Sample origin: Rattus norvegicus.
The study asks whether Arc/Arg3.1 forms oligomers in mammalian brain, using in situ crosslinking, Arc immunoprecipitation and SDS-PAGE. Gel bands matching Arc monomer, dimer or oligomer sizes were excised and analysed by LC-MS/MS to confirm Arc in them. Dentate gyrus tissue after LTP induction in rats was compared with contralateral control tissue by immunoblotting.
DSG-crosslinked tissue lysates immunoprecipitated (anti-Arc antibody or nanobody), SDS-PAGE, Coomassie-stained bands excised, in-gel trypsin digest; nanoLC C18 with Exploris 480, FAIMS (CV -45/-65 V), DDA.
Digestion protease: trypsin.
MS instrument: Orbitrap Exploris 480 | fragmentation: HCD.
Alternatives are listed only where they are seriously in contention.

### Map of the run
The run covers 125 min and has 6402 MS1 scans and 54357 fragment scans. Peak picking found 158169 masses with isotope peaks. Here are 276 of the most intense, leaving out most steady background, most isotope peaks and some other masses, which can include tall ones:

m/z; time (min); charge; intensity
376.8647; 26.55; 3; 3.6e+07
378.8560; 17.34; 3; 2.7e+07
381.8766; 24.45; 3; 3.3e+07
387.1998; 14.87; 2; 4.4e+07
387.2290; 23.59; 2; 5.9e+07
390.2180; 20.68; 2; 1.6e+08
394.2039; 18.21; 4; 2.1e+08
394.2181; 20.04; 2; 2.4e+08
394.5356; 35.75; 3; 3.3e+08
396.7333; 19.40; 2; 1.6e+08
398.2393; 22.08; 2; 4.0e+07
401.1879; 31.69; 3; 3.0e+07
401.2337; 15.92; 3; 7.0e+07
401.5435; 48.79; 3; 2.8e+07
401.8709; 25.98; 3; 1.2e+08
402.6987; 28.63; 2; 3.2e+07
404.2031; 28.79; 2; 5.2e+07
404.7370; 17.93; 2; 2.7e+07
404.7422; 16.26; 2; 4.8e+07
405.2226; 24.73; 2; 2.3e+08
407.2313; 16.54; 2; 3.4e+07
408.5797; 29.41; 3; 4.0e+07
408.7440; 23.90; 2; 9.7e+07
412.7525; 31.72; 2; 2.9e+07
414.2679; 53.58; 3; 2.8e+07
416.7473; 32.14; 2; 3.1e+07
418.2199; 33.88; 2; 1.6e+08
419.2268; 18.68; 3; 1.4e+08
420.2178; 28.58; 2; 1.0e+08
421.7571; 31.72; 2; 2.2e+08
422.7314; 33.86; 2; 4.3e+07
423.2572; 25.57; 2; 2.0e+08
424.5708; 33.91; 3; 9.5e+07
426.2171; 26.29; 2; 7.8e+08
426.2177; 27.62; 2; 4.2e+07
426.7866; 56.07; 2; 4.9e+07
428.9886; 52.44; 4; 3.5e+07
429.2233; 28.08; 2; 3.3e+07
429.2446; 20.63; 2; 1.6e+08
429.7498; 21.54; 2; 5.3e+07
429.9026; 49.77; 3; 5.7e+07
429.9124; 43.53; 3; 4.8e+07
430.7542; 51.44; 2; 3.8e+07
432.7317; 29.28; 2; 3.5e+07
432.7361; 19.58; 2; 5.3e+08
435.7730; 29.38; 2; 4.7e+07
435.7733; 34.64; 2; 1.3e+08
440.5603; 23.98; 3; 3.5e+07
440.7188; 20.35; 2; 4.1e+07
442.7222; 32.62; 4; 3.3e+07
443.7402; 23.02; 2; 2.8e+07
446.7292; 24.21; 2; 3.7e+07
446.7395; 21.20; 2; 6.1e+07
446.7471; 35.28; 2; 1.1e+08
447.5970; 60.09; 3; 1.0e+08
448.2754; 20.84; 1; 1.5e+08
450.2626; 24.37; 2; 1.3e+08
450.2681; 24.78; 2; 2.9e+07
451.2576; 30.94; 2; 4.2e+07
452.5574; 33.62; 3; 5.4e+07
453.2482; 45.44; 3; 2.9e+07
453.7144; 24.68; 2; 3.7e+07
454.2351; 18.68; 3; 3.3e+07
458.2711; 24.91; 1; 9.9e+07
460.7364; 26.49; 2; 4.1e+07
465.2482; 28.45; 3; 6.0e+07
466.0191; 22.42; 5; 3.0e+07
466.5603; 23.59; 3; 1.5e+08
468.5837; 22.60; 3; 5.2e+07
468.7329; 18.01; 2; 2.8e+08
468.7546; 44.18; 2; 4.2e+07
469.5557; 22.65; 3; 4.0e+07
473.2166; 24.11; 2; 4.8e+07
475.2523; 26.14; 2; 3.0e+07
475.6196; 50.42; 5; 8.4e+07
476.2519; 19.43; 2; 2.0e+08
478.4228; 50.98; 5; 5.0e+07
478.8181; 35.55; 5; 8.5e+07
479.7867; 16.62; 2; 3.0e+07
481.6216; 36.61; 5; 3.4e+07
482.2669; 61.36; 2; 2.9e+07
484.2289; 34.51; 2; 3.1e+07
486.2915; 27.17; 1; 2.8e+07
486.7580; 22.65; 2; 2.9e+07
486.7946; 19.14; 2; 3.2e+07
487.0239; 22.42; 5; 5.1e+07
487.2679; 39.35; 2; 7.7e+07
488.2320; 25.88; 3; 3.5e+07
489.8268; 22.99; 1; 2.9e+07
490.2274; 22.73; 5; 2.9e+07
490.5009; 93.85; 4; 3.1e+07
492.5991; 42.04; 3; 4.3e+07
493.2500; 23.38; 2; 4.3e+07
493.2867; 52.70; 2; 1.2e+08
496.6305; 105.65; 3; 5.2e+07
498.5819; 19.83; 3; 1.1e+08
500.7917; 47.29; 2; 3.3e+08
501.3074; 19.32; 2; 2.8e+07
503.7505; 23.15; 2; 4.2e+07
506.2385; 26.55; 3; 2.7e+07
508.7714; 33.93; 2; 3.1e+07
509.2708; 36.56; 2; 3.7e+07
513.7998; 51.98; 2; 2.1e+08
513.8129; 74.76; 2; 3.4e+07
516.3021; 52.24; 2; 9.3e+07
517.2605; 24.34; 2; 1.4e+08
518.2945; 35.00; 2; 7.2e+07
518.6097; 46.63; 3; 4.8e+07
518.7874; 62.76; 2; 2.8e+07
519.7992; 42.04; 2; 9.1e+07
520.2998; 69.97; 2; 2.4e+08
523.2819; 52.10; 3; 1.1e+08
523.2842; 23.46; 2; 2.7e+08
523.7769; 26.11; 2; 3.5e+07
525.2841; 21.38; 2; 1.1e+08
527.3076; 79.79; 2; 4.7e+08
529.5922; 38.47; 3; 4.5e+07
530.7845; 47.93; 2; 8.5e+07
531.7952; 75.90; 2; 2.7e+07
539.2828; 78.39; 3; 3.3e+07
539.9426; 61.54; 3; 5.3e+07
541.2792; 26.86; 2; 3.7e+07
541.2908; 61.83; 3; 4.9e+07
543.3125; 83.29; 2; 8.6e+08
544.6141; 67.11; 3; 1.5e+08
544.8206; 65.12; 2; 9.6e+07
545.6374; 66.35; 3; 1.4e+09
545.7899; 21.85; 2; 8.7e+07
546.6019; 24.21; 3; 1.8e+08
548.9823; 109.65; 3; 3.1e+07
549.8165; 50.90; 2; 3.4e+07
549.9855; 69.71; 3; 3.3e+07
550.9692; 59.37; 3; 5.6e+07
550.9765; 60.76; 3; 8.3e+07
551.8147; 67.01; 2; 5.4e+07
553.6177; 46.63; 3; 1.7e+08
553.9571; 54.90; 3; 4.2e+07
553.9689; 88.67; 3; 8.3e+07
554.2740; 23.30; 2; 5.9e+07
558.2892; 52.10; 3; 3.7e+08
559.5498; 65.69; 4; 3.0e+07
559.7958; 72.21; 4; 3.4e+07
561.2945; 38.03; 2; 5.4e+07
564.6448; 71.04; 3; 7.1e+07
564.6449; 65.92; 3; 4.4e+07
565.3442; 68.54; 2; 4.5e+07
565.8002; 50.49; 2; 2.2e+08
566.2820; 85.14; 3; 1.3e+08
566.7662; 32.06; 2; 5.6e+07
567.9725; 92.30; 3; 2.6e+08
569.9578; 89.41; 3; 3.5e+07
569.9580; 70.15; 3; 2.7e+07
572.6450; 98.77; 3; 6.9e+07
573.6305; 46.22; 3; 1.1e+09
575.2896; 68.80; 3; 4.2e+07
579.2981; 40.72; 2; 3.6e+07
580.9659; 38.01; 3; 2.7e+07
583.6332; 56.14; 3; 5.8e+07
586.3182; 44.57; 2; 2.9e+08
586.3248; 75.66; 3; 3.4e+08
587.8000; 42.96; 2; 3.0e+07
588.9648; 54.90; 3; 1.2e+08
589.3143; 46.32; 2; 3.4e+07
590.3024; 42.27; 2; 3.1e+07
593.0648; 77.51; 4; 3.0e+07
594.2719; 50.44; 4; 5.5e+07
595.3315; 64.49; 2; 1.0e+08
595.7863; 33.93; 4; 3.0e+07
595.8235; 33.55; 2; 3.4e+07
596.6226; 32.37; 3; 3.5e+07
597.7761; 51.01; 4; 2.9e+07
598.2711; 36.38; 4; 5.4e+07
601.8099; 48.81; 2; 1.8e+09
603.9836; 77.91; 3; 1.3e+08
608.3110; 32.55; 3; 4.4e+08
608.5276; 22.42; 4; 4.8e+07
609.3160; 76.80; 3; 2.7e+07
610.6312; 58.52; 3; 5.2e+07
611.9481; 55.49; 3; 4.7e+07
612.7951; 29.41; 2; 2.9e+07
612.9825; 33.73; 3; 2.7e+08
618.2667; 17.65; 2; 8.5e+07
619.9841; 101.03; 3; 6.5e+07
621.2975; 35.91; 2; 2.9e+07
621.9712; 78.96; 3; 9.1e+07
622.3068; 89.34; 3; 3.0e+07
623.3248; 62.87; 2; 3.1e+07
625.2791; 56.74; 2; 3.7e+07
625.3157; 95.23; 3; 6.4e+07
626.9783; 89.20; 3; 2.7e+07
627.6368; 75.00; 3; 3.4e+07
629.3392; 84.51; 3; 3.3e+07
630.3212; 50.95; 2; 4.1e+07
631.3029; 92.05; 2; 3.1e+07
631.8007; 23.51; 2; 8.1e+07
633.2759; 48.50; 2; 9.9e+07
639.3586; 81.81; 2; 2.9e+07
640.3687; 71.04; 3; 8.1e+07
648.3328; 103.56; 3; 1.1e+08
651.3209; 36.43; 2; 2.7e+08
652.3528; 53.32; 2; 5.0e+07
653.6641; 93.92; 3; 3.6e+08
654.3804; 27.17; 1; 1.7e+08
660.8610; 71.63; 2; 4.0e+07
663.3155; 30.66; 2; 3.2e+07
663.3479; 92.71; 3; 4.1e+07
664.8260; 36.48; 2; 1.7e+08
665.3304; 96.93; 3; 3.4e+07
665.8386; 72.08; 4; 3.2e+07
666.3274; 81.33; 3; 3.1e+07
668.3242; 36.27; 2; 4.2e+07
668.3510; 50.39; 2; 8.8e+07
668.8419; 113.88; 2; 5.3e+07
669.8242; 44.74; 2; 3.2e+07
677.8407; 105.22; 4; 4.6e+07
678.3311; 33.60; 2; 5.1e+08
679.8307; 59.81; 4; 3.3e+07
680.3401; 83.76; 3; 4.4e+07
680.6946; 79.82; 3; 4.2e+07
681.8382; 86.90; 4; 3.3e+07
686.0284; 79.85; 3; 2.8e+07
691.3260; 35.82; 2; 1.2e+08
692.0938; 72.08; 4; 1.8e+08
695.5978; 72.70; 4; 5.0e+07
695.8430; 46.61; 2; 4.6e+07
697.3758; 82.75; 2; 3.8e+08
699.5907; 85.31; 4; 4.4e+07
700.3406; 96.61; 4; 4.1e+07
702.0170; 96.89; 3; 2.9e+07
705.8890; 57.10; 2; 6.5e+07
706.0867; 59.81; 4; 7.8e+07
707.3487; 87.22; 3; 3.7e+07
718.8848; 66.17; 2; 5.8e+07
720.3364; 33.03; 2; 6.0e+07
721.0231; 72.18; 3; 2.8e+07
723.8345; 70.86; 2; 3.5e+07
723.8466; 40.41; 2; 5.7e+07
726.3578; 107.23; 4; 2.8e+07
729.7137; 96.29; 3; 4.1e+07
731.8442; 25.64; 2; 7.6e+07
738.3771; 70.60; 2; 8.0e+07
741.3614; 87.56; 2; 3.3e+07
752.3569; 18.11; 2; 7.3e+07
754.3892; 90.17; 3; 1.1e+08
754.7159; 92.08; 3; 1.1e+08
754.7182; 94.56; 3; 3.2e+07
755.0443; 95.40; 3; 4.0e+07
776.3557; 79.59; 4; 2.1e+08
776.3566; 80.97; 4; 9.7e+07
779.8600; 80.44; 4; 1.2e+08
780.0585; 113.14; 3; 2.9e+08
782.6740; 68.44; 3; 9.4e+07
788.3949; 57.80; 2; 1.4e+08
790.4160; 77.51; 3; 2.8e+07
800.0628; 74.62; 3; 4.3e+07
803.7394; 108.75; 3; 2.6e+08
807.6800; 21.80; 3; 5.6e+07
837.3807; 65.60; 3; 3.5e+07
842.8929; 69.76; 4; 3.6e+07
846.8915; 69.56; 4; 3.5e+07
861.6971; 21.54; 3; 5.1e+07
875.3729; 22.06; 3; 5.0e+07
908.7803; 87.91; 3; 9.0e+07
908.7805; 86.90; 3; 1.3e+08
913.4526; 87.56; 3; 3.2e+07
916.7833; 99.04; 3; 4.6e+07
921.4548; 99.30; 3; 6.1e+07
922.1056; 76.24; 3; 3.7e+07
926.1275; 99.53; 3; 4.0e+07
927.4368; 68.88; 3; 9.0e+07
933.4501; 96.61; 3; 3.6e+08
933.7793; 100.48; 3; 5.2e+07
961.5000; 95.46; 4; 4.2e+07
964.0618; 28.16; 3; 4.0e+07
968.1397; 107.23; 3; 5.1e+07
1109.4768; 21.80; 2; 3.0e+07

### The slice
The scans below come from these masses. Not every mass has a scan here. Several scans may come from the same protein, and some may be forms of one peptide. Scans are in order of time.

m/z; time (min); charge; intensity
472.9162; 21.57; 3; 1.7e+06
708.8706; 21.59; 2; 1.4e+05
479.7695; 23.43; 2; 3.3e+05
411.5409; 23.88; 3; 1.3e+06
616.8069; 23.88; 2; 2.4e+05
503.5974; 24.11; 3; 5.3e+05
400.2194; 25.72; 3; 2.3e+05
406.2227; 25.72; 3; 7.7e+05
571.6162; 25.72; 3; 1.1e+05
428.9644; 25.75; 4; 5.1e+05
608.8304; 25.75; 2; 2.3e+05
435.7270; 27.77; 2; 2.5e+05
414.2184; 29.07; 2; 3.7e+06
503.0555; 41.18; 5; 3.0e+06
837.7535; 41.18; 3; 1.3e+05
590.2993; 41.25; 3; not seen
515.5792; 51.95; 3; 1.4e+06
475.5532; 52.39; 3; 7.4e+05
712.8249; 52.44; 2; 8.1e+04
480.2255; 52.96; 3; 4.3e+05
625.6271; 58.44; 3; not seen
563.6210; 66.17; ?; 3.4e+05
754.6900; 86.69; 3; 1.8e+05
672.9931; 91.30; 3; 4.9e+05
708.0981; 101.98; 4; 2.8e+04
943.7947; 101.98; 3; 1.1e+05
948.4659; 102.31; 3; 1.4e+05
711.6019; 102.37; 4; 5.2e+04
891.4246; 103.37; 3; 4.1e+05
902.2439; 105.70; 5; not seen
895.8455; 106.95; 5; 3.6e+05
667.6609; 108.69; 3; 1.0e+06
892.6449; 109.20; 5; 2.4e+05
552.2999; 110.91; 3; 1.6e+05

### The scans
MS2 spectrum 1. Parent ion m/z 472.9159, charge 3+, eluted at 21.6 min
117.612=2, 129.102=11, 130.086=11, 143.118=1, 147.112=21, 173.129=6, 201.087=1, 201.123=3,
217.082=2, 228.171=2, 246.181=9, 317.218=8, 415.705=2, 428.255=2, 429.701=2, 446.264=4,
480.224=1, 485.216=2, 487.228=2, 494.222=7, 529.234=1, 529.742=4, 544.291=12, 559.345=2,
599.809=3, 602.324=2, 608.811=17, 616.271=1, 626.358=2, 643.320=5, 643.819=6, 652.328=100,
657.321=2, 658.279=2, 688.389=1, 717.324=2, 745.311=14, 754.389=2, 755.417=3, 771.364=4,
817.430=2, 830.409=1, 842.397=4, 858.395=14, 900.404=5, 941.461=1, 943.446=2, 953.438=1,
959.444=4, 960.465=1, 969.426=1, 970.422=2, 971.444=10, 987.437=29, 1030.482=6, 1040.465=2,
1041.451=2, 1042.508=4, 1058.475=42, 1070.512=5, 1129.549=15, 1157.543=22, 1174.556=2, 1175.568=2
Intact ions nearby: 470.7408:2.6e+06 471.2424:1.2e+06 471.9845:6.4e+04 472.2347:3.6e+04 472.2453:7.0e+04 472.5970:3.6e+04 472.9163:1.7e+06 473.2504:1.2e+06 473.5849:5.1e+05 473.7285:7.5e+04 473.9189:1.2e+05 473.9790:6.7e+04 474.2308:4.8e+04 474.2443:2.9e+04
Peak assignments: y1 147.112, y2 246.181, y3 317.218, y4 446.264, y5 559.345, y6 688.389, y7 817.430, y9^2+ 544.291, y10^2+ 608.811, y11^2+ 652.328, b2 201.123, b7 858.395, b7^2+ 429.701, y1-H2O 129.102, y1-NH3 130.086, y2-H2O 228.171, y10-H2O^2+ 599.809, y11-H2O^2+ 643.320, y11-NH3^2+ 643.819, a2 173.129, internal-EA 201.087, internal-SE 217.082, internal-SENR 487.228, internal-ENRE 529.234
Best hit: ISENREEIEAVK (prob. 99%)

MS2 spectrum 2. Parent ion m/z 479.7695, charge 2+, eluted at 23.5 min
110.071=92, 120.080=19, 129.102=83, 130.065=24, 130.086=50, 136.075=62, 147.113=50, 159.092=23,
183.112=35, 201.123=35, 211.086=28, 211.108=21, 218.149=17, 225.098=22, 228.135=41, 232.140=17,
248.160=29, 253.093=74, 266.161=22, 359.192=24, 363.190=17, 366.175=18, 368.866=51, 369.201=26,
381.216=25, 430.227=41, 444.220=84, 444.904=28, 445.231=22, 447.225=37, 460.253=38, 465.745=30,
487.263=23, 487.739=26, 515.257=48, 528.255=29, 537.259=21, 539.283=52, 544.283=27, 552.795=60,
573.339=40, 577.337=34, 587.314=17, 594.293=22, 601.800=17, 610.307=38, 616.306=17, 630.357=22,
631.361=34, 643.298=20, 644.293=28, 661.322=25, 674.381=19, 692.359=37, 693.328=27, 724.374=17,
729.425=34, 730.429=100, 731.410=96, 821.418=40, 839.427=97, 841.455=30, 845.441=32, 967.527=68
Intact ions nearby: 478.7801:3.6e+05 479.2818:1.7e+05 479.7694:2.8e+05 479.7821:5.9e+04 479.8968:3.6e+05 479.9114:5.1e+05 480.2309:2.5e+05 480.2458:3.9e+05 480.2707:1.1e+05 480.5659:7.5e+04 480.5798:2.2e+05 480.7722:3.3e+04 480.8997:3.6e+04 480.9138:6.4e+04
Peak assignments: y2 232.140, y4 460.253, y5 573.339, y6 674.381, y7 731.410, y8 845.441, b2 228.135, b2-NH3 211.108
Best hit: LNGTIVEGR (prob. 90%)

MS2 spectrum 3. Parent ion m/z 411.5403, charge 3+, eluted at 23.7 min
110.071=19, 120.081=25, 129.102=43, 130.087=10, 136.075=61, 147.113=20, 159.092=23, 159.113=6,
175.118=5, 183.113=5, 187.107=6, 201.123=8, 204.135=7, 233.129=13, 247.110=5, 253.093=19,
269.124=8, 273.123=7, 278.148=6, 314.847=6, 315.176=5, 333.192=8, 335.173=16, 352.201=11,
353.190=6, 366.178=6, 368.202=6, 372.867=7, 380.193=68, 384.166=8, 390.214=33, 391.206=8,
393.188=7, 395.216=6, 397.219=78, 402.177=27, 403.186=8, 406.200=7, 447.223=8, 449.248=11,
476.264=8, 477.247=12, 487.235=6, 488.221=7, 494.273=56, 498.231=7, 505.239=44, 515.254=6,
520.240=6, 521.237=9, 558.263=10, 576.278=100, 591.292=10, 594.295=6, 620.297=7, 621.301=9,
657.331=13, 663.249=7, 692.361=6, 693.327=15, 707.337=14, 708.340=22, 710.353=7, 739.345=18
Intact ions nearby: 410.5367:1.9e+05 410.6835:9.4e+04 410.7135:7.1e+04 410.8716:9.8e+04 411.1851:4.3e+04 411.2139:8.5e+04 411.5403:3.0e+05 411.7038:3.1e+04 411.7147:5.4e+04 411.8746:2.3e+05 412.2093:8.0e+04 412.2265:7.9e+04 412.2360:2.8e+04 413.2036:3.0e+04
Peak assignments: y1 147.113, y2 333.192, y3 390.214, y4 505.239, y5 576.278, y6 739.345, b4 397.219, b5 494.273, b6 657.331, y1-H2O 129.102, y1-NH3 130.087, b4-NH3 380.193, b5-H2O 476.264, b5-NH3 477.247, internal-PGN 269.124, internal-PGNP 366.178, imm Y 136.075, imm W 159.092
Best hit: KPGNPYAN(deam)GWK (prob. 99%)

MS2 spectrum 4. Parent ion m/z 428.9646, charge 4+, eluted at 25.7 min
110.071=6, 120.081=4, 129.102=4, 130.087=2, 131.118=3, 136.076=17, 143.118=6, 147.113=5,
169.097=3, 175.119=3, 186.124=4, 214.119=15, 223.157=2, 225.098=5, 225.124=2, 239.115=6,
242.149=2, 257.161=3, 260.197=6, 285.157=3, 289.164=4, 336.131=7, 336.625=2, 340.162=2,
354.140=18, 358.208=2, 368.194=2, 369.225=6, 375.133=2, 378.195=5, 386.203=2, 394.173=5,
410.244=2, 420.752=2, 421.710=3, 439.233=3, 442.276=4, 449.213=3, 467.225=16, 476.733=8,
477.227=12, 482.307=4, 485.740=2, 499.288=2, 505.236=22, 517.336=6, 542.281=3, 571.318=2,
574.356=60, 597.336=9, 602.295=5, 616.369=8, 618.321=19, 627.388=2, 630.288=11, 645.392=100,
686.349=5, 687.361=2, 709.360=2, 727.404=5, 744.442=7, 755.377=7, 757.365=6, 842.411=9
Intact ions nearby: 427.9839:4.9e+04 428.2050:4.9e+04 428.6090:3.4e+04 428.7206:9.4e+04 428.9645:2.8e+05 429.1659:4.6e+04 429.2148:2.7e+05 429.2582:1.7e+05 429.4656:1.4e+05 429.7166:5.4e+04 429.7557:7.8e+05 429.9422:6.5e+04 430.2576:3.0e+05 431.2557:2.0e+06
Peak assignments: y1 175.119, y2 289.164, y4 505.236, y5 618.321, y6 755.377, y6^2+ 378.195, y7 842.411, y7^2+ 421.710, y8^2+ 485.740, y9^2+ 542.281, b2 239.115, b3 354.140, b4 467.225, b5 630.288, y8-H2O^2+ 476.733, y8-NH3^2+ 477.227, b3-H2O 336.131, b4-H2O 449.213, a4 439.233, a5 602.295, imm H 110.071, imm Y 136.076
Best hit: THDLYIQSHISENR (prob. 99%)

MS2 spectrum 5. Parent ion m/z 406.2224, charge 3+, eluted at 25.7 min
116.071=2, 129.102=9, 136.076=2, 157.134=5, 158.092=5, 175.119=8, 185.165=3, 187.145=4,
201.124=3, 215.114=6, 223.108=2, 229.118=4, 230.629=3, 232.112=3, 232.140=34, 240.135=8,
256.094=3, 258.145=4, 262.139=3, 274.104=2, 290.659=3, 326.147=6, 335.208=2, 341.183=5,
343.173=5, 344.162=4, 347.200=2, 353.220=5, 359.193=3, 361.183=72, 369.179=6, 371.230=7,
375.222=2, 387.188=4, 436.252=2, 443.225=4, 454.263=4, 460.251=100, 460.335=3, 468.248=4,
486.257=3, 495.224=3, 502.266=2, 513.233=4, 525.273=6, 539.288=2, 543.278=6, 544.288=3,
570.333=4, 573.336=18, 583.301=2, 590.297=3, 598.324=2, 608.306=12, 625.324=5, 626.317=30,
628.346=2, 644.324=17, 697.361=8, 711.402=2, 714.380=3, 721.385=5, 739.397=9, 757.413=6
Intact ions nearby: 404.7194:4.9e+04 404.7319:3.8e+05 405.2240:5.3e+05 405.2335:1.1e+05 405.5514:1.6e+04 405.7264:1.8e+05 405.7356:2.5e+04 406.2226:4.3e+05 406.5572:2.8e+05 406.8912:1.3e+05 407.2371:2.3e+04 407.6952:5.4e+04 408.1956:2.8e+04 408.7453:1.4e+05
Relative to scan 2, the neutral mass is about 258.12 Da heavier. Shared peaks include scan 2's y2, y4 and y5. Moved by the same mass: scan 2's b2 to 486.257 (b4 here).
Peak assignments: y1 175.119, y2 232.140, y3 361.183, y4 460.251, y4^2+ 230.629, y5 573.336, b2 258.145, b3 371.230, b4 486.257, b5 543.278, b6 644.324, b7 757.413, y1-NH3 158.092, y2-NH3 215.114, y3-H2O 343.173, y4-NH3 443.225, y7-NH3 714.380, b2-H2O 240.135, b3-H2O 353.220, b4-H2O 468.248, b6-H2O 626.317, b7-H2O 739.397, internal-LN(deam)-CO 201.124, internal-LN(deam) 229.118, internal-N(deam)GT-H2O 256.094, internal-N(deam)GT 274.104, internal-LN(deam)GT 387.188
Best hit: EKLN(deam)GTIVEGR (prob. 99%)

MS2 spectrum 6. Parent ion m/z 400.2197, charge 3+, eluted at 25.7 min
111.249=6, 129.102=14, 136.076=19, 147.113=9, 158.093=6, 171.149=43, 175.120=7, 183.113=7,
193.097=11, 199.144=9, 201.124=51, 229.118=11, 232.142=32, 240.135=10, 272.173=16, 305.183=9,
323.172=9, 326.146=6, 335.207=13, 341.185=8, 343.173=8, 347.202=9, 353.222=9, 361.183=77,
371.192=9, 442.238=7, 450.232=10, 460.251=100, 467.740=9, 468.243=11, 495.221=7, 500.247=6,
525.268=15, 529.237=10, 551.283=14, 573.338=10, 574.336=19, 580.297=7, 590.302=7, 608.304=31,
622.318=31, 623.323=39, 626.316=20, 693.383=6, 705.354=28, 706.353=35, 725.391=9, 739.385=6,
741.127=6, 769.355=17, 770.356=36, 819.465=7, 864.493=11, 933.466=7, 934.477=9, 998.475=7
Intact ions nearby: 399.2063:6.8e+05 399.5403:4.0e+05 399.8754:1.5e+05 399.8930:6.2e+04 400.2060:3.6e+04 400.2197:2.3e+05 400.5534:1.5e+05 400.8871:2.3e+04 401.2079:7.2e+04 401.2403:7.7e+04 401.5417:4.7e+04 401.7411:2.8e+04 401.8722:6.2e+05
Relative to scan 5, the neutral mass is about 18.01 Da lighter. Shared peaks include that scan's y1, y2, y3, y4 and y5. Shifted by that mass: that scan's b4 to 468.243, b5 to 525.268, b6 to 626.316.
Peak assignments: y1 175.120, y2 232.142, y3 361.183, y4 460.251, y5 573.338, b4 468.243, b5 525.268, b6 626.316, y1-NH3 158.093, y3-H2O 343.173, y4-H2O 442.238, b2-H2O 240.135, b3-H2O 353.222, b4-H2O 450.232, b6-H2O 608.304
Best hit: EKLN(-nh3)GTIVEGR (prob. 75%)

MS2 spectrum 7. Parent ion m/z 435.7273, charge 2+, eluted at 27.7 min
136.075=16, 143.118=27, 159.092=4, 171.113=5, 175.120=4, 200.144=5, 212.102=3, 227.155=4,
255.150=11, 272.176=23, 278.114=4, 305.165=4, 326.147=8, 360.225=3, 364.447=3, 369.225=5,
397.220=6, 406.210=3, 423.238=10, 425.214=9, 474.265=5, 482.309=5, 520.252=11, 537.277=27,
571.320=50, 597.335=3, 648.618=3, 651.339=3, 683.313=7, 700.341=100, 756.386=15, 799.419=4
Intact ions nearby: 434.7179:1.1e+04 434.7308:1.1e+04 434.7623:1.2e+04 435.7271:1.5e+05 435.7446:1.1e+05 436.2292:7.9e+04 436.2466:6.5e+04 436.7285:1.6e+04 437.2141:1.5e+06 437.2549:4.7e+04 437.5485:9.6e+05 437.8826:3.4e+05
Peak assignments: y1 175.120, y3 423.238, y4 537.277, y5 700.341, y6 799.419, b2 171.113, y2-NH3 305.165, y3-NH3 406.210, y4-NH3 520.252, y5-NH3 683.313, a2 143.118, internal-YN 278.114, imm Y 136.075
Best hit: AVYNTFR (prob. 99%)

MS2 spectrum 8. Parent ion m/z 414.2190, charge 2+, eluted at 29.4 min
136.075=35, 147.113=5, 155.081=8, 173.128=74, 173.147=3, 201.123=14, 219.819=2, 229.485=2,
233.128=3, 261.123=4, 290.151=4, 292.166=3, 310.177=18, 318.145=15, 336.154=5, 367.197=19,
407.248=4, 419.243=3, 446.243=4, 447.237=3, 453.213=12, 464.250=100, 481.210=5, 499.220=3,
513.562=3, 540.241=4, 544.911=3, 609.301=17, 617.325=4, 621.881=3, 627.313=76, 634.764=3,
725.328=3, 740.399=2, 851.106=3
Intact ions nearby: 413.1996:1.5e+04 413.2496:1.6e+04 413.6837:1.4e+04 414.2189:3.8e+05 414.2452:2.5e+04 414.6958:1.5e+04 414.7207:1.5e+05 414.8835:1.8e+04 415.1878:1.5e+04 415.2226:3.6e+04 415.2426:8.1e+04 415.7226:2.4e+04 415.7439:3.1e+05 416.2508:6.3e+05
Peak assignments: y1 147.113, y2 310.177, y3 367.197, y4 464.250, y5 627.313, y6 740.399, b2 201.123, y2-H2O 292.166, y4-H2O 446.243, a2 173.128, internal-PG 155.081, internal-YP-CO 233.128, internal-YP 261.123, internal-YPG 318.145, internal-YPGY 481.210, imm Y 136.075
Best hit: SLYPGYK (prob. 99%)

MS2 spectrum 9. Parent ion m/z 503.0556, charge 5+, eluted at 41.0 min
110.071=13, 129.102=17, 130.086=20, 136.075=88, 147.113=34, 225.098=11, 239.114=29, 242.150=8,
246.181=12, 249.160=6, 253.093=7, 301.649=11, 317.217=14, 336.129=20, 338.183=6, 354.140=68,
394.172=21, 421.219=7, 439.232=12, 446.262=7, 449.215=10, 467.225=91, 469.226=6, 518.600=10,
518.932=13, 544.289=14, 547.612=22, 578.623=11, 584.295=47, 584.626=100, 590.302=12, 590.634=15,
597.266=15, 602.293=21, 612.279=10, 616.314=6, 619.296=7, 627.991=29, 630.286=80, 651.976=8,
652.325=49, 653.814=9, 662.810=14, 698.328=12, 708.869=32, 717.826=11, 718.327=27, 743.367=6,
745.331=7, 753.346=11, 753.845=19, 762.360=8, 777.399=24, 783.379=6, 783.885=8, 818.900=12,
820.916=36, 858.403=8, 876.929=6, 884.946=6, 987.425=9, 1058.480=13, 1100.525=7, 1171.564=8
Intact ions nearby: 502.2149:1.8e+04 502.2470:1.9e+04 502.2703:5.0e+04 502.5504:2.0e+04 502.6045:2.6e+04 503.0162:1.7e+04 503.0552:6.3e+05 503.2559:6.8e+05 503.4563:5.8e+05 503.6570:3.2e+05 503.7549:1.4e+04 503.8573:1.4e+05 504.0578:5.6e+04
Relative to scan 4, the neutral mass is about 798.41 Da heavier. The peaks in common include scan 4's b2, b3, b4 and b5. Shifted by that mass, divided by the ion's charge: scan 4's y6^2+ to 777.399 (y13^2+ here), y7^2+ to 820.916 (y14^2+ here), y8^2+ to 884.946 (y15^2+ here).
Peak assignments: y1 147.113, y2 246.181, y3 317.217, y4 446.262, y9^2+ 544.289, y11^2+ 652.325, y12^2+ 708.869, y13^2+ 777.399, y13^3+ 518.600, y14^2+ 820.916, y14^3+ 547.612, y15^2+ 884.946, y15^3+ 590.302, y16^3+ 627.991, b2 239.114, b3 354.140, b4 467.225, b5 630.286, b6 743.367, y1-H2O 129.102, y1-NH3 130.086, b3-H2O 336.129, b4-H2O 449.215, b5-H2O 612.279, a4 439.232, a5 602.293, internal-SH 225.098, internal-IQ 242.150, internal-HD 253.093, internal-SHI 338.183, imm H 110.071, imm Y 136.075, y13^3+ M+1 518.932, y15^3+ M+1 590.634
Best hit: THDLYIQSHISENREEIEAVK (prob. 99%)

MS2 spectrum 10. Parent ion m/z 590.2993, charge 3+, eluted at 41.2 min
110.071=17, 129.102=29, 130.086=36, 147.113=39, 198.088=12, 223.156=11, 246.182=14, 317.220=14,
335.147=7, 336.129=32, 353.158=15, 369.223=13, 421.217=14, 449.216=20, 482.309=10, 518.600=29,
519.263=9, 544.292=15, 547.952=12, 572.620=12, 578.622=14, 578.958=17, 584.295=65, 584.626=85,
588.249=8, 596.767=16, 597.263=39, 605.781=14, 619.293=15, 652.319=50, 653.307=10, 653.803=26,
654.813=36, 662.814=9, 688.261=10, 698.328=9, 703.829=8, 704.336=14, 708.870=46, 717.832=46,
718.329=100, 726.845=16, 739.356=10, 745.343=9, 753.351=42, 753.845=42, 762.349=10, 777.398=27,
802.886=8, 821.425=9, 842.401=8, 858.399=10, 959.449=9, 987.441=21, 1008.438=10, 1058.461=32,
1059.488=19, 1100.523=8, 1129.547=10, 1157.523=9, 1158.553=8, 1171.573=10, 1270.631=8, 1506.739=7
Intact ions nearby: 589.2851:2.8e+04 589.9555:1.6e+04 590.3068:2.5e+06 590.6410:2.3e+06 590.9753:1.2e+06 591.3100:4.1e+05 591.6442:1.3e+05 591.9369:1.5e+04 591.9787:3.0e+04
Against scan 1, this peptide measures about 352.15 Da heavier. Recurring here: that scan's y1, y2, y3, y9^2+ and y11^2+. Moved by the same mass, divided by the ion's charge: scan 1's b7^2+ to 605.781 (b10^2+ here).
Peak assignments: y1 147.113, y2 246.182, y3 317.220, y9^2+ 544.292, y11^2+ 652.319, y12^2+ 708.870, y13^2+ 777.398, y13^3+ 518.600, b3 353.158, b10^2+ 605.781, b12^2+ 726.845, b13^2+ 762.349, y1-H2O 129.102, y1-NH3 130.086, b2-H2O 198.088, b3-H2O 335.147, b3-NH3 336.129, b4-NH3 449.216, b10-H2O^2+ 596.767, b10-NH3^2+ 597.263, b11-H2O^2+ 653.307, b11-NH3^2+ 653.803, b12-H2O^2+ 717.832, b12-NH3^2+ 718.329, b13-H2O^2+ 753.351, b13-NH3^2+ 753.845, b14-H2O^2+ 802.886, parent-H2O^3+ 584.295, parent-NH3^3+ 584.626, imm H 110.071
Best hit: QSHISENREEIEAVK (prob. 99%)

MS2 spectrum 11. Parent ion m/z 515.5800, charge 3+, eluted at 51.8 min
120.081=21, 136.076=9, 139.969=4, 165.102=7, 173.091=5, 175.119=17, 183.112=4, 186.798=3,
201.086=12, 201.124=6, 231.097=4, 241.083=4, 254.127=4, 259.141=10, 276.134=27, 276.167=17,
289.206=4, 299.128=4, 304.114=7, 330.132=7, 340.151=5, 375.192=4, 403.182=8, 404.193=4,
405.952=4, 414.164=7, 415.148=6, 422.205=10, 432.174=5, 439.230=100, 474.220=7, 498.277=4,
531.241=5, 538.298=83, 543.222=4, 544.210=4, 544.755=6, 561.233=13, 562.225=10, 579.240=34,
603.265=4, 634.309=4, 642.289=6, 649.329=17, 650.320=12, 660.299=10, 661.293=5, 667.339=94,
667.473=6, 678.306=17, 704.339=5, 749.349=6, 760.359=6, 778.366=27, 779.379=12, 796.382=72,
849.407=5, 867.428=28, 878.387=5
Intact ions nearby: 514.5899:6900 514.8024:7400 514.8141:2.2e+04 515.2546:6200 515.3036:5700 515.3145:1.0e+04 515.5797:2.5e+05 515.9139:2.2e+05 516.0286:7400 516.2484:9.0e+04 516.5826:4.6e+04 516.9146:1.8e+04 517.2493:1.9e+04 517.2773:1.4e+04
Peak assignments: y1 175.119, y2 276.167, y3 439.230, y4 538.298, y5 667.339, y6 796.382, y7 867.428, b2 276.134, b5 579.240, b6 678.306, b7 749.349, b8 878.387, y2-NH3 259.141, y3-NH3 422.205, y5-H2O 649.329, y5-NH3 650.320, y6-H2O 778.366, y7-H2O 849.407, b5-H2O 561.233, b6-H2O 660.299, internal-AE-CO 173.091, internal-AE 201.086, internal-STD 304.114, internal-AEE 330.132, internal-STDV 403.182, internal-QSTD 432.174, imm F 120.081, imm Y 136.076
Best hit: FQSTDVAEEVYTR (prob. 99%)

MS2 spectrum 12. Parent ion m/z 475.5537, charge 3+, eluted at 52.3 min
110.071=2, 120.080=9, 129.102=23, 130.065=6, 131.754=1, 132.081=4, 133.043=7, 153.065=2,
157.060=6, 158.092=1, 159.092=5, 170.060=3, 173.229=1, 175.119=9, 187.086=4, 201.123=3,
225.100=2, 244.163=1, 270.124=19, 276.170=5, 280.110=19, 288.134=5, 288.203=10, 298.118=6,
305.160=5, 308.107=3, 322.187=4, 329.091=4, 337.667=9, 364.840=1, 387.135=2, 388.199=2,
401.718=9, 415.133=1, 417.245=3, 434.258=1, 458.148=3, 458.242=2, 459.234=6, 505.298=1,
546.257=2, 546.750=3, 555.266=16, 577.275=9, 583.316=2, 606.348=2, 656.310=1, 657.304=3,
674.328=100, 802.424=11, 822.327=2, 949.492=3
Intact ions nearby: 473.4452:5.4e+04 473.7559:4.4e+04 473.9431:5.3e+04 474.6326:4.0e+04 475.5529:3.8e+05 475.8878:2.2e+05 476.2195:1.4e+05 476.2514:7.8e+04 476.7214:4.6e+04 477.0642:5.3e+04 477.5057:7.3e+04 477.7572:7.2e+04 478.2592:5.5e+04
Peak assignments: y1 175.119, y2 288.203, y3 417.245, y4 577.275, y5 674.328, y5^2+ 337.667, y6 802.424, y6^2+ 401.718, y7 949.492, y8^2+ 555.266, y1-NH3 158.092, y5-NH3 657.304, y8-H2O^2+ 546.257, y8-NH3^2+ 546.750, b2-H2O 298.118, b3-H2O 458.148, a2 288.134, internal-FK 276.170, internal-C(cam)F-CO 280.110, internal-C(cam)F 308.107, internal-PC(cam)E 387.135, imm F 120.080, imm C(cam) 133.043, imm W 159.092
Best hit: EWC(cam)FKPC(cam)EIR (prob. 99%)

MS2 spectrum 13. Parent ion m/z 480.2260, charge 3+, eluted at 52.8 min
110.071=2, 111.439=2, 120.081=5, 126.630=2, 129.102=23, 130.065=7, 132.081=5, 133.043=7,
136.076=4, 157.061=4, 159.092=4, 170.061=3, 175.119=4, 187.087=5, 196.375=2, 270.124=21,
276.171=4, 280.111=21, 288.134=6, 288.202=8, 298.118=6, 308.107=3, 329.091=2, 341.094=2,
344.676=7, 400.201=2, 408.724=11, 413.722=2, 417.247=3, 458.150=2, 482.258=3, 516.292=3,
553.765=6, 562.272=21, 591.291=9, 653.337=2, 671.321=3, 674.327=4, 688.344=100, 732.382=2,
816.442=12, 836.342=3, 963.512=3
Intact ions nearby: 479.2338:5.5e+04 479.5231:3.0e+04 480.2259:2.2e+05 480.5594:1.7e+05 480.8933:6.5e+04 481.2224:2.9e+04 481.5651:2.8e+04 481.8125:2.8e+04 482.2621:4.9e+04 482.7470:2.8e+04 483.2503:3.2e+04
Relative to scan 12, the neutral mass is about 14.02 Da heavier. Shared peaks include scan 12's y1, y2 and y3. Shifted by that mass, divided by the ion's charge: scan 12's y4 to 591.291, y5 to 688.344, y5^2+ to 344.676, y6 to 816.442, y6^2+ to 408.724.
Peak assignments: y1 175.119, y2 288.202, y3 417.247, y4 591.291, y5 688.344, y5^2+ 344.676, y6 816.442, y6^2+ 408.724, y7 963.512, y7^2+ 482.258, y8^2+ 562.272, y5-NH3 671.321, y8-NH3^2+ 553.765, b2-H2O 298.118, b3-H2O 458.150, a2 288.134, internal-FK 276.171, internal-C(cam)F-CO 280.111, internal-C(cam)F 308.107, internal-KPC(pam) 400.201, imm F 120.081, imm C(cam) 133.043, imm W 159.092
Best hit: EWC(cam)FKPC(pam)EIR (prob. 90%)

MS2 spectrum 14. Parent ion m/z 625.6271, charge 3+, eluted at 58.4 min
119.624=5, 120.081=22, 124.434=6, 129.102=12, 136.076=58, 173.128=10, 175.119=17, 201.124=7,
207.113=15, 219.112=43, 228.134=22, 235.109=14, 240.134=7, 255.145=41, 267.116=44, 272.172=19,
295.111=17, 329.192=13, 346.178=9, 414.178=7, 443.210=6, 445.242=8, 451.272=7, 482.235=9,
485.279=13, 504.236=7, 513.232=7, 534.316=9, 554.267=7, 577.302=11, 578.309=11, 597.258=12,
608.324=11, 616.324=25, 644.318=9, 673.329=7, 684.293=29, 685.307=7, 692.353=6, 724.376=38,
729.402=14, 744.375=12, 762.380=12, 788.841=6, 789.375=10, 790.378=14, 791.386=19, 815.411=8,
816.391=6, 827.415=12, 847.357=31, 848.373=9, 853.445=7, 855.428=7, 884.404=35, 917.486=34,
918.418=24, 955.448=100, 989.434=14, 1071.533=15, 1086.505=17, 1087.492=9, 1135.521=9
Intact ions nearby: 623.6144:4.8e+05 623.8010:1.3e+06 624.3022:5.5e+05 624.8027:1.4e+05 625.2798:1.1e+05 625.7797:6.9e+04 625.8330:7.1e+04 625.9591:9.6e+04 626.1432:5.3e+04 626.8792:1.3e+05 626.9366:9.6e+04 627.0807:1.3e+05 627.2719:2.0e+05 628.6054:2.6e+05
Peak assignments: y1 175.119, y4 482.235, y5 597.258, y6 684.293, y7 847.357, y9 989.434, b2 235.109, b7 673.329, b8 744.375, b9 815.411, a2 207.113, internal-PAA 240.134, imm Y 136.076
Best hit: YAQPAAAAAAAAYSDSYGR (prob. 99%)

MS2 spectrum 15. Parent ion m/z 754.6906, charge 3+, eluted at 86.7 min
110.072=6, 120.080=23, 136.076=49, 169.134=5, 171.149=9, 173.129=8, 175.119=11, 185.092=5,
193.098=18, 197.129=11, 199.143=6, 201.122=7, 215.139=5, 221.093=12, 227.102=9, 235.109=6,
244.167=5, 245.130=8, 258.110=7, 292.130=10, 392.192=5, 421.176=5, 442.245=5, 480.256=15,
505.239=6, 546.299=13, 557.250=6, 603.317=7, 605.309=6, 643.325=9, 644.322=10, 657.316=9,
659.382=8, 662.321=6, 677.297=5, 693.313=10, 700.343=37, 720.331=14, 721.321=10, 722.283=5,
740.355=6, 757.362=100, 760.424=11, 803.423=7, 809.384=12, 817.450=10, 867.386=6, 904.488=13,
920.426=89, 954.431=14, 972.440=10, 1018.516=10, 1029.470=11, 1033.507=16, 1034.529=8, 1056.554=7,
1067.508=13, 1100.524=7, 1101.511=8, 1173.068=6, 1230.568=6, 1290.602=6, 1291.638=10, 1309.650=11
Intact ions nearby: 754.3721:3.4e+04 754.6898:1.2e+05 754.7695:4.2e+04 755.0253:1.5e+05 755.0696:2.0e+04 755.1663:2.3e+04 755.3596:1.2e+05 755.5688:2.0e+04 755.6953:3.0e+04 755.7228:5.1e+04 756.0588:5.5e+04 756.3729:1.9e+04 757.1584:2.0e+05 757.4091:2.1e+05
Peak assignments: y1 175.119, y4 480.256, y5 643.325, y6 700.343, y7 757.362, y8 920.426, y9 1033.507, y12 1290.602, b2 199.143, b6 662.321, b7 809.384, b8 972.440, b9 1029.470, y3-NH3 392.192, b8-H2O 954.431, a2 171.149, internal-YG-CO 193.098, internal-YG 221.093, internal-YA 235.109, internal-GAE 258.110, internal-YQ 292.130, imm F 120.080, imm Y 136.076
Best hit: VVYQDGFYGAEIYGGYAAYR (prob. 99%)

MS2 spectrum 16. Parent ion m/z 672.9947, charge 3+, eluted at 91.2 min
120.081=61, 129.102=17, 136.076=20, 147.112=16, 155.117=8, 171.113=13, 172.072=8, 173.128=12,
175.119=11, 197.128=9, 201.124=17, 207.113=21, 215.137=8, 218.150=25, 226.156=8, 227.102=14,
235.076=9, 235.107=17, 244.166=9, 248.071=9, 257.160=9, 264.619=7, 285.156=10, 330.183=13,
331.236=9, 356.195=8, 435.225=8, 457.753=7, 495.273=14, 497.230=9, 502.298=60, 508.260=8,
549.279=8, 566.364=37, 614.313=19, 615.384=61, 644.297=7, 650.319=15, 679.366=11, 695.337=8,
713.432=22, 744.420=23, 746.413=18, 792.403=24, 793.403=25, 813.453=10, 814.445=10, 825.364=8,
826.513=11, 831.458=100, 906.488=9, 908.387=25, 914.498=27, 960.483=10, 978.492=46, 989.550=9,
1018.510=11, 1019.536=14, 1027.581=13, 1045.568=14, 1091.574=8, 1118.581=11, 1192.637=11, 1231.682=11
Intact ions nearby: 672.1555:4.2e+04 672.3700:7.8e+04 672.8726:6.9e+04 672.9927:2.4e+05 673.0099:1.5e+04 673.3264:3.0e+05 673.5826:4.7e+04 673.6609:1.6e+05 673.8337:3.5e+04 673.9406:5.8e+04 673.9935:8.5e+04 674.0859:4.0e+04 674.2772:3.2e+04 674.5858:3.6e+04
Peak assignments: y1 147.112, y2 218.150, y3 331.236, y5 502.298, y6 615.384, y7 744.420, y8 831.458, y9 978.492, y10 1091.574, y11 1192.637, b2 235.107, b4 435.225, y1-H2O 129.102, y2-NH3 201.124, y8-H2O 813.453, y9-CH4SO 914.498, y9-H2O 960.483, y10-CH4SO 1027.581, b3-H2O 330.183, b8-H2O 908.387, a2 207.113, internal-LG 171.113, internal-GN 172.072, internal-TL-H2O 197.128, internal-TL 215.137, internal-M(ox)S 235.076, internal-SC(cam) 248.071, internal-LGN 285.156, internal-GNIA 356.195, imm F 120.081
Best hit: FSLSC(cam)TETLM(ox)SELGNIAK (prob. 99%)

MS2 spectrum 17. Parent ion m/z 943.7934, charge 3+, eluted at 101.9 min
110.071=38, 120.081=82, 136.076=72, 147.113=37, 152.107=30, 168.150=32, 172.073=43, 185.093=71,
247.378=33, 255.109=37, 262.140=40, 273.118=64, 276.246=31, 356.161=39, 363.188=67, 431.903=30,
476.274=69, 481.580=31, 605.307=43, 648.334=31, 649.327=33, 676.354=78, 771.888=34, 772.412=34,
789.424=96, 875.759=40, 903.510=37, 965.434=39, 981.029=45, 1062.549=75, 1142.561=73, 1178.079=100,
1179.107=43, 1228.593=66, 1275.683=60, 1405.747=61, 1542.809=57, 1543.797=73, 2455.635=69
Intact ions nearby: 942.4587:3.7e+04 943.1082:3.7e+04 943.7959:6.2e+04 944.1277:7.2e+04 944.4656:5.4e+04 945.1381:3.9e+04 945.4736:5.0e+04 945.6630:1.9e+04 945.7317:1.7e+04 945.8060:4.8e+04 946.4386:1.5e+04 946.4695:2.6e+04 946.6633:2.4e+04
Peak assignments: y1 147.113, y2 262.140, y3 363.188, y4 476.274, y5 605.307, y6 676.354, y7 789.424, y13 1405.747, y14 1542.809, y18^2+ 981.029, y19^2+ 1062.549, y20^2+ 1142.561, y21^2+ 1178.079, y22^2+ 1228.593, b2 172.073, b3 273.118, y7-NH3 772.412, b3-H2O 255.109, b4-H2O 356.161, imm H 110.071, imm F 120.081, imm Y 136.076
Best hit: NGTTTAC(cam)YFGTIHTDSSLILAEITDK (prob. 99%)

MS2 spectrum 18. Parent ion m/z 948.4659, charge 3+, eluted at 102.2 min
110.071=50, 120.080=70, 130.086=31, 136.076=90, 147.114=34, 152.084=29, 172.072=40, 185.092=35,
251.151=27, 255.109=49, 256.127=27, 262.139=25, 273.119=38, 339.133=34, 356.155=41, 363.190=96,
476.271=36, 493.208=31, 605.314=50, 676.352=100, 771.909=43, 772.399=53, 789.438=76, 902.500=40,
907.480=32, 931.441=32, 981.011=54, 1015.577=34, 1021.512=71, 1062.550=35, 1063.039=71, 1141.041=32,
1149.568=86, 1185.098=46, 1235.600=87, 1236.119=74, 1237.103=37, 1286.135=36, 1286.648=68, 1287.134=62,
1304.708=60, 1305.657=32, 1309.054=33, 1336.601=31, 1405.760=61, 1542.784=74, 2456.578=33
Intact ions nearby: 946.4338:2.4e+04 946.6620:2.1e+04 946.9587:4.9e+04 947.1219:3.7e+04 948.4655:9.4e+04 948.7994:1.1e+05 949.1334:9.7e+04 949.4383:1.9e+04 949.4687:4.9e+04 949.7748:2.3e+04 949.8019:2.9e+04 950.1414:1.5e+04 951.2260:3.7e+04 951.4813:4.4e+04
Compared with scan 17, this peptide measures about 14.02 Da heavier. The peaks in common include that scan's y4, y5, y6, y7, y13, y14, y18^2+ and y19^2+. Moved by the same mass, divided by the ion's charge: scan 17's y20^2+ to 1149.568, y21^2+ to 1185.098, y22^2+ to 1235.600.
Peak assignments: y1 147.114, y2 262.139, y3 363.190, y4 476.271, y5 605.314, y6 676.352, y7 789.438, y12 1304.708, y13 1405.760, y14 1542.784, y14^2+ 771.909, y17^2+ 907.480, y18^2+ 981.011, y19^2+ 1062.550, y20^2+ 1149.568, y21^2+ 1185.098, y22^2+ 1235.600, y23^2+ 1286.135, b2 172.072, b3 273.119, y1-NH3 130.086, y7-NH3 772.399, y20-NH3^2+ 1141.041, b3-H2O 255.109, b4-H2O 356.155, internal-IH 251.151, imm H 110.071, imm F 120.080, imm Y 136.076, y23^2+ M+1 1286.648
Best hit: NGTTTAC(pam)YFGTIHTDSSLILAEITDK (prob. 90%)

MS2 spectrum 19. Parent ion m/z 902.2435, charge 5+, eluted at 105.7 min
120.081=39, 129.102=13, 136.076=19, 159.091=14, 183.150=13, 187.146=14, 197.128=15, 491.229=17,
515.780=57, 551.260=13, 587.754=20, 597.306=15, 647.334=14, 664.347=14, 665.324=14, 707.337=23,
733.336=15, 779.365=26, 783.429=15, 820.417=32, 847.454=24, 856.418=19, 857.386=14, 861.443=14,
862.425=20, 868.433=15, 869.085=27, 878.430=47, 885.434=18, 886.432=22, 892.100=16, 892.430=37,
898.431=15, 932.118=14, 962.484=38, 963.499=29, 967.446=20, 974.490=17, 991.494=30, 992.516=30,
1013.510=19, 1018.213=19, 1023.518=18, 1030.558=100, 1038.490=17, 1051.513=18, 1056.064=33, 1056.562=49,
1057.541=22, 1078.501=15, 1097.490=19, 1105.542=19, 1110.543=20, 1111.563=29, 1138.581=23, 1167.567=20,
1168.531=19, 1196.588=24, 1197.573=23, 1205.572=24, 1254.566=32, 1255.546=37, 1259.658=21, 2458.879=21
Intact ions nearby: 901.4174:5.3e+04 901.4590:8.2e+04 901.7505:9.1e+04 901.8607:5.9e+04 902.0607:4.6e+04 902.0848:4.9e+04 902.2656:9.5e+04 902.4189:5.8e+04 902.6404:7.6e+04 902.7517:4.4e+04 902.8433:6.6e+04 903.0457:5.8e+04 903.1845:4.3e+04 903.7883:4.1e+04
Peak assignments: y5 707.337, y6 820.417, y8 1030.558, y8^2+ 515.780, b6 733.336, b9^2+ 587.754, b23^3+ 892.100, y1-H2O 129.102, y8-NH3 1013.510, y20-NH3^2+ 1138.581, imm F 120.081, imm Y 136.076, imm W 159.091, b23^3+ M+1 892.430
Best hit: ELSHHEFFM(ox)PGLVDTHIHAPQYAFAGSNVDLPLLDW(diox)LNK (prob. 35%)

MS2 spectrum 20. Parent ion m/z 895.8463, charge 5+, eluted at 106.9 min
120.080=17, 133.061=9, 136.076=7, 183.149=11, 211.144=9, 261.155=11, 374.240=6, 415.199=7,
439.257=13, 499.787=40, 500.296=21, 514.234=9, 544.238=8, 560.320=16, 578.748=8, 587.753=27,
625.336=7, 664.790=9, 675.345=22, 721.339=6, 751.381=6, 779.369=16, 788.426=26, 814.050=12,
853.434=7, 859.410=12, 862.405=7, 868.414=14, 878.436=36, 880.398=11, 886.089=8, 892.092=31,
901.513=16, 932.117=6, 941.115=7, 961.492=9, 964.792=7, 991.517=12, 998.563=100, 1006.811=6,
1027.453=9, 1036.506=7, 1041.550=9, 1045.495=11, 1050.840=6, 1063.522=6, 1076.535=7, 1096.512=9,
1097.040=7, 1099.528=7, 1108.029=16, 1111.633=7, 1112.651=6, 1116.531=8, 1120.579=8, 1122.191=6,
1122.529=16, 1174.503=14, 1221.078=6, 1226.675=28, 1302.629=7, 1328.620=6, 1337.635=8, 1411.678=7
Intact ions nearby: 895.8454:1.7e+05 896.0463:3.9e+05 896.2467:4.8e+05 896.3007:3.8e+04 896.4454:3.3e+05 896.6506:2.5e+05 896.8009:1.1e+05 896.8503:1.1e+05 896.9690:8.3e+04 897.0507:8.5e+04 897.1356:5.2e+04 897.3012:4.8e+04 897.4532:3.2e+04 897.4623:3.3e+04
Peak assignments: y2 261.155, y3 374.240, y4 560.320, y5 675.345, y6 788.426, y7 901.513, y8 998.563, y8^2+ 499.787, y9 1111.633, y10 1226.675, y37^3+ 1411.678, b7 880.398, b8 1027.453, b8^2+ 514.234, b9 1174.503, b9^2+ 587.753, b11^2+ 664.790, b12^2+ 721.339, b19^2+ 1108.029, b21^3+ 814.050, b22^3+ 868.414, b23^2+ 1337.635, b23^3+ 892.092, b24^3+ 941.115, b25^3+ 964.792, b28^3+ 1050.840, b30^3+ 1122.191, b9-H2O^2+ 578.748, b23-H2O^2+ 1328.620, internal-LP-CO 183.149, internal-LP 211.144, internal-LDW 415.199, internal-DLPL 439.257, internal-PLLDW 625.336, imm F 120.080, imm Y 136.076, b30^3+ M+1 1122.529
Best hit: ELSHHEFFM(ox)PGLVDTHIHAPQYAFAGSNVDLPLLDWLNK (prob. 99%)

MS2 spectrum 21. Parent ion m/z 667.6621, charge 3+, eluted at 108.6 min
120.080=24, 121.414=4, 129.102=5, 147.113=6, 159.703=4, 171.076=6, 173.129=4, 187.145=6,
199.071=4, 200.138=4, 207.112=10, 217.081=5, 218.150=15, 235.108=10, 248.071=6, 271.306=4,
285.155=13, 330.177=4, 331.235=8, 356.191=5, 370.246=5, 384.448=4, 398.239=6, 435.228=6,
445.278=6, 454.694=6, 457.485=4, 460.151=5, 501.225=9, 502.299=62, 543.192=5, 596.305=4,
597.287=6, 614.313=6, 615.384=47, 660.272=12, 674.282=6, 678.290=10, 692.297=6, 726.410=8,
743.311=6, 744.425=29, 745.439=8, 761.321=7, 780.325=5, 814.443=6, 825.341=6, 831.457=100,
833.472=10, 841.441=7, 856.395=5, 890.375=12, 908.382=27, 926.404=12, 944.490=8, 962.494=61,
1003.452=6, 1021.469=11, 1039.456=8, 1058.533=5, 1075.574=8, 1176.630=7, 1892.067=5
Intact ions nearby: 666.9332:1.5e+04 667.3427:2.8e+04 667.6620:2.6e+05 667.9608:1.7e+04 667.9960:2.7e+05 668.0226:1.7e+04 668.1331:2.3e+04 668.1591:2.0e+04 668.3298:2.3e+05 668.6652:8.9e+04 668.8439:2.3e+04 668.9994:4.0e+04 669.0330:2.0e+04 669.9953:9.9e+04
Against scan 16, the neutral mass is about 16.00 Da lighter. Shared peaks include that scan's b4, y1, y2, y3, y5, y6, y7 and y8. Shifted by that mass: that scan's y9 to 962.494, y10 to 1075.574, y11 to 1176.630.
Peak assignments: y1 147.113, y2 218.150, y3 331.235, y4 445.278, y5 502.299, y6 615.384, y7 744.425, y8 831.457, y9 962.494, y10 1075.574, y11 1176.630, b2 235.108, b4 435.228, b7 825.341, b8 926.404, y1-H2O 129.102, y2-H2O 200.138, y7-H2O 726.410, y8-NH3 814.443, y9-H2O 944.490, b3-H2O 330.177, b6-H2O 678.290, b8-H2O 908.382, b9-H2O 1021.469, a2 207.112, internal-SE-H2O 199.071, internal-SE 217.081, internal-SC(cam) 248.071, internal-LGN 285.155, internal-GNIA 356.191, internal-LGNI 398.239, imm F 120.080
Best hit: FSLSC(cam)TETLMSELGNIAK (prob. 99%)

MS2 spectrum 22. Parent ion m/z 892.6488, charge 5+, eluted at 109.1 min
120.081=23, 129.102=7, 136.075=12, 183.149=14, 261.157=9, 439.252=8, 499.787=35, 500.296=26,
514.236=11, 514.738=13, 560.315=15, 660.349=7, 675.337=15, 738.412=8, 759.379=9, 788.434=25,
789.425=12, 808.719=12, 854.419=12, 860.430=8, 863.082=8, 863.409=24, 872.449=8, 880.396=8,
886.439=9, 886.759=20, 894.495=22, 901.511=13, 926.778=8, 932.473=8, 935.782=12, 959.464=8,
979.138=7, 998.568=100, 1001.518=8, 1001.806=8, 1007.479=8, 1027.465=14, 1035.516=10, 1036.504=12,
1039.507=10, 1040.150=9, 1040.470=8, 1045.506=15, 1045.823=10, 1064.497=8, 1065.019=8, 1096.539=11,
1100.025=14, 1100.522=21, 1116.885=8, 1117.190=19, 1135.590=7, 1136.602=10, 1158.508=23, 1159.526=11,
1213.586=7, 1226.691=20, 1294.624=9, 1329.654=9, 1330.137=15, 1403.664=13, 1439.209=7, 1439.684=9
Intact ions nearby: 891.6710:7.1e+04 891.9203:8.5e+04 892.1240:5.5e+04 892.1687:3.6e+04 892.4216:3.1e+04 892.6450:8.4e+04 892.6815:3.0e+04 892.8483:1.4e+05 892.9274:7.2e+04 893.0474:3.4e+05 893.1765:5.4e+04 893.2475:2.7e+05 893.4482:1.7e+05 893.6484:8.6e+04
Compared with scan 20, this peptide measures about 15.99 Da lighter. The peaks in common include scan 20's y2, y4, y5, y6, y7, y8, y8^2+ and y10. Moved by the same mass, divided by the ion's charge: that scan's b9 to 1158.508, b19^2+ to 1100.025, b21^3+ to 808.719, b22^3+ to 863.082, b23^2+ to 1329.654.
Peak assignments: y2 261.157, y4 560.315, y5 675.337, y6 788.434, y7 901.511, y8 998.568, y8^2+ 499.787, y10 1226.691, b7 880.396, b8 1027.465, b8^2+ 514.236, b9 1158.508, b18^2+ 1064.497, b19^2+ 1100.025, b21^3+ 808.719, b22^3+ 863.082, b23^2+ 1329.654, b23^3+ 886.759, b24^3+ 935.782, b25^3+ 959.464, b27^3+ 1007.479, b28^3+ 1045.506, y1-H2O 129.102, imm F 120.081, imm Y 136.075, b8^2+ M+1 514.738, b19^2+ M+1 1100.522
Best hit: ELSHHEFFMPGLVDTHIHAPQYAFAGSNVDLPLLDWLNK (prob. 99%)

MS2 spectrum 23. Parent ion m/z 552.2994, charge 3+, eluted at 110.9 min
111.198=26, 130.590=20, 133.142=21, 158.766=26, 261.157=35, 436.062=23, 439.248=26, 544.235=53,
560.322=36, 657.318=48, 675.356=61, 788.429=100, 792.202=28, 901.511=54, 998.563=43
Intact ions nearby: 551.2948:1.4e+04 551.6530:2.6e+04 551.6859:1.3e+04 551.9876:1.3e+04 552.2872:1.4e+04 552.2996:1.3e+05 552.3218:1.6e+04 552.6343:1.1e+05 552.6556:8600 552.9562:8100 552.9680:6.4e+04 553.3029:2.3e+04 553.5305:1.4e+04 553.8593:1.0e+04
Compared with scan 22, this peptide measures about 2804.33 Da lighter. Recurring here: that scan's y2, y4, y6, y7 and y8.
Peak assignments: y2 261.157, y4 560.322, y5 675.356, y6 788.429, y7 901.511, y8 998.563, b6 544.235, b7 657.318
Best hit: AGSNVDLPLLDWLNK (prob. 99%)

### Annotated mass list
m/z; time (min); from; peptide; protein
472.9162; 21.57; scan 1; ISENREEIEAVK; Gda
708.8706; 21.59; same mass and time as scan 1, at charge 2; ISENREEIEAVK; Gda
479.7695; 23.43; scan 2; LNGTIVEGR; Rbfox3
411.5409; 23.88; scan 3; KPGNPYAN(deam)GWK; Rbfox3
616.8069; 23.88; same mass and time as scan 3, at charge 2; KPGNPYAN(deam)GWK; Rbfox3
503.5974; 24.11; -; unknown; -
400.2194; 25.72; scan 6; EKLN(-nh3)GTIVEGR (uncertain); Rbfox3, if the peptide is right
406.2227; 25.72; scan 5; EKLN(deam)GTIVEGR; Rbfox3
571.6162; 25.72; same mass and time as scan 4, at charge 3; THDLYIQSHISENR; Gda
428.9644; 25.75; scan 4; THDLYIQSHISENR; Gda
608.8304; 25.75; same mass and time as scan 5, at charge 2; EKLN(deam)GTIVEGR; Rbfox3
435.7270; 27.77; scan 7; AVYNTFR; Rbfox3
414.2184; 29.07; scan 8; SLYPGYK; Gda
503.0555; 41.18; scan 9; THDLYIQSHISENREEIEAVK; Gda
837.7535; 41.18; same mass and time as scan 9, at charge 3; THDLYIQSHISENREEIEAVK; Gda
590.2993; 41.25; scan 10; QSHISENREEIEAVK; Gda
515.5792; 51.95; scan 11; FQSTDVAEEVYTR; Gda
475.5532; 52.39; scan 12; EWC(cam)FKPC(cam)EIR; Gda
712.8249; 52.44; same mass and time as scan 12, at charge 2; EWC(cam)FKPC(cam)EIR; Gda
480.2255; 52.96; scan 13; EWC(cam)FKPC(pam)EIR; Gda
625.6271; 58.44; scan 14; YAQPAAAAAAAAYSDSYGR; Rbfox3
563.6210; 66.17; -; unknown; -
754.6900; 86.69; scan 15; VVYQDGFYGAEIYGGYAAYR; Rbfox3
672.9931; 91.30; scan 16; FSLSC(cam)TETLM(ox)SELGNIAK; Gda
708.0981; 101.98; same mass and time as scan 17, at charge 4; NGTTTAC(cam)YFGTIHTDSSLILAEITDK; Gda
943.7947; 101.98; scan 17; NGTTTAC(cam)YFGTIHTDSSLILAEITDK; Gda
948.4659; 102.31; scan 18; NGTTTAC(pam)YFGTIHTDSSLILAEITDK; Gda
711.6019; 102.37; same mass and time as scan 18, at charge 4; NGTTTAC(pam)YFGTIHTDSSLILAEITDK; Gda
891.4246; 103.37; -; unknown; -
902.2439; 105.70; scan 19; ELSHHEFFM(ox)PGLVDTHIHAPQYAFAGSNVDLPLLDW(diox)LNK (only a guess); Gda, if the peptide is right
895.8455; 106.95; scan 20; ELSHHEFFM(ox)PGLVDTHIHAPQYAFAGSNVDLPLLDWLNK; Gda
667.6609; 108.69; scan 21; FSLSC(cam)TETLMSELGNIAK; Gda
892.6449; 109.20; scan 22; ELSHHEFFMPGLVDTHIHAPQYAFAGSNVDLPLLDWLNK; Gda
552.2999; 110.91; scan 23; AGSNVDLPLLDWLNK; Gda

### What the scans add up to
- Scans 1, 4, 8, 9, 10, 11, 12, 13, 16, 17, 18, 20, 21, 22 and 23: 11 peptides of Guanine deaminase (Gda, Q9WTT6). These scans cover residues 57-105, 114-126, 134-159 and 214-259 of its 454 residues. Scan 19 may belong here too.
- Scans 2, 3, 5, 7, 14 and 15: 6 peptides of RNA binding protein fox-1 homolog (Rbfox3, A6HL63). These scans cover residues 156-166, 182-192, 233-239 and 300-338 of its 375 residues. Scan 6 may belong here too.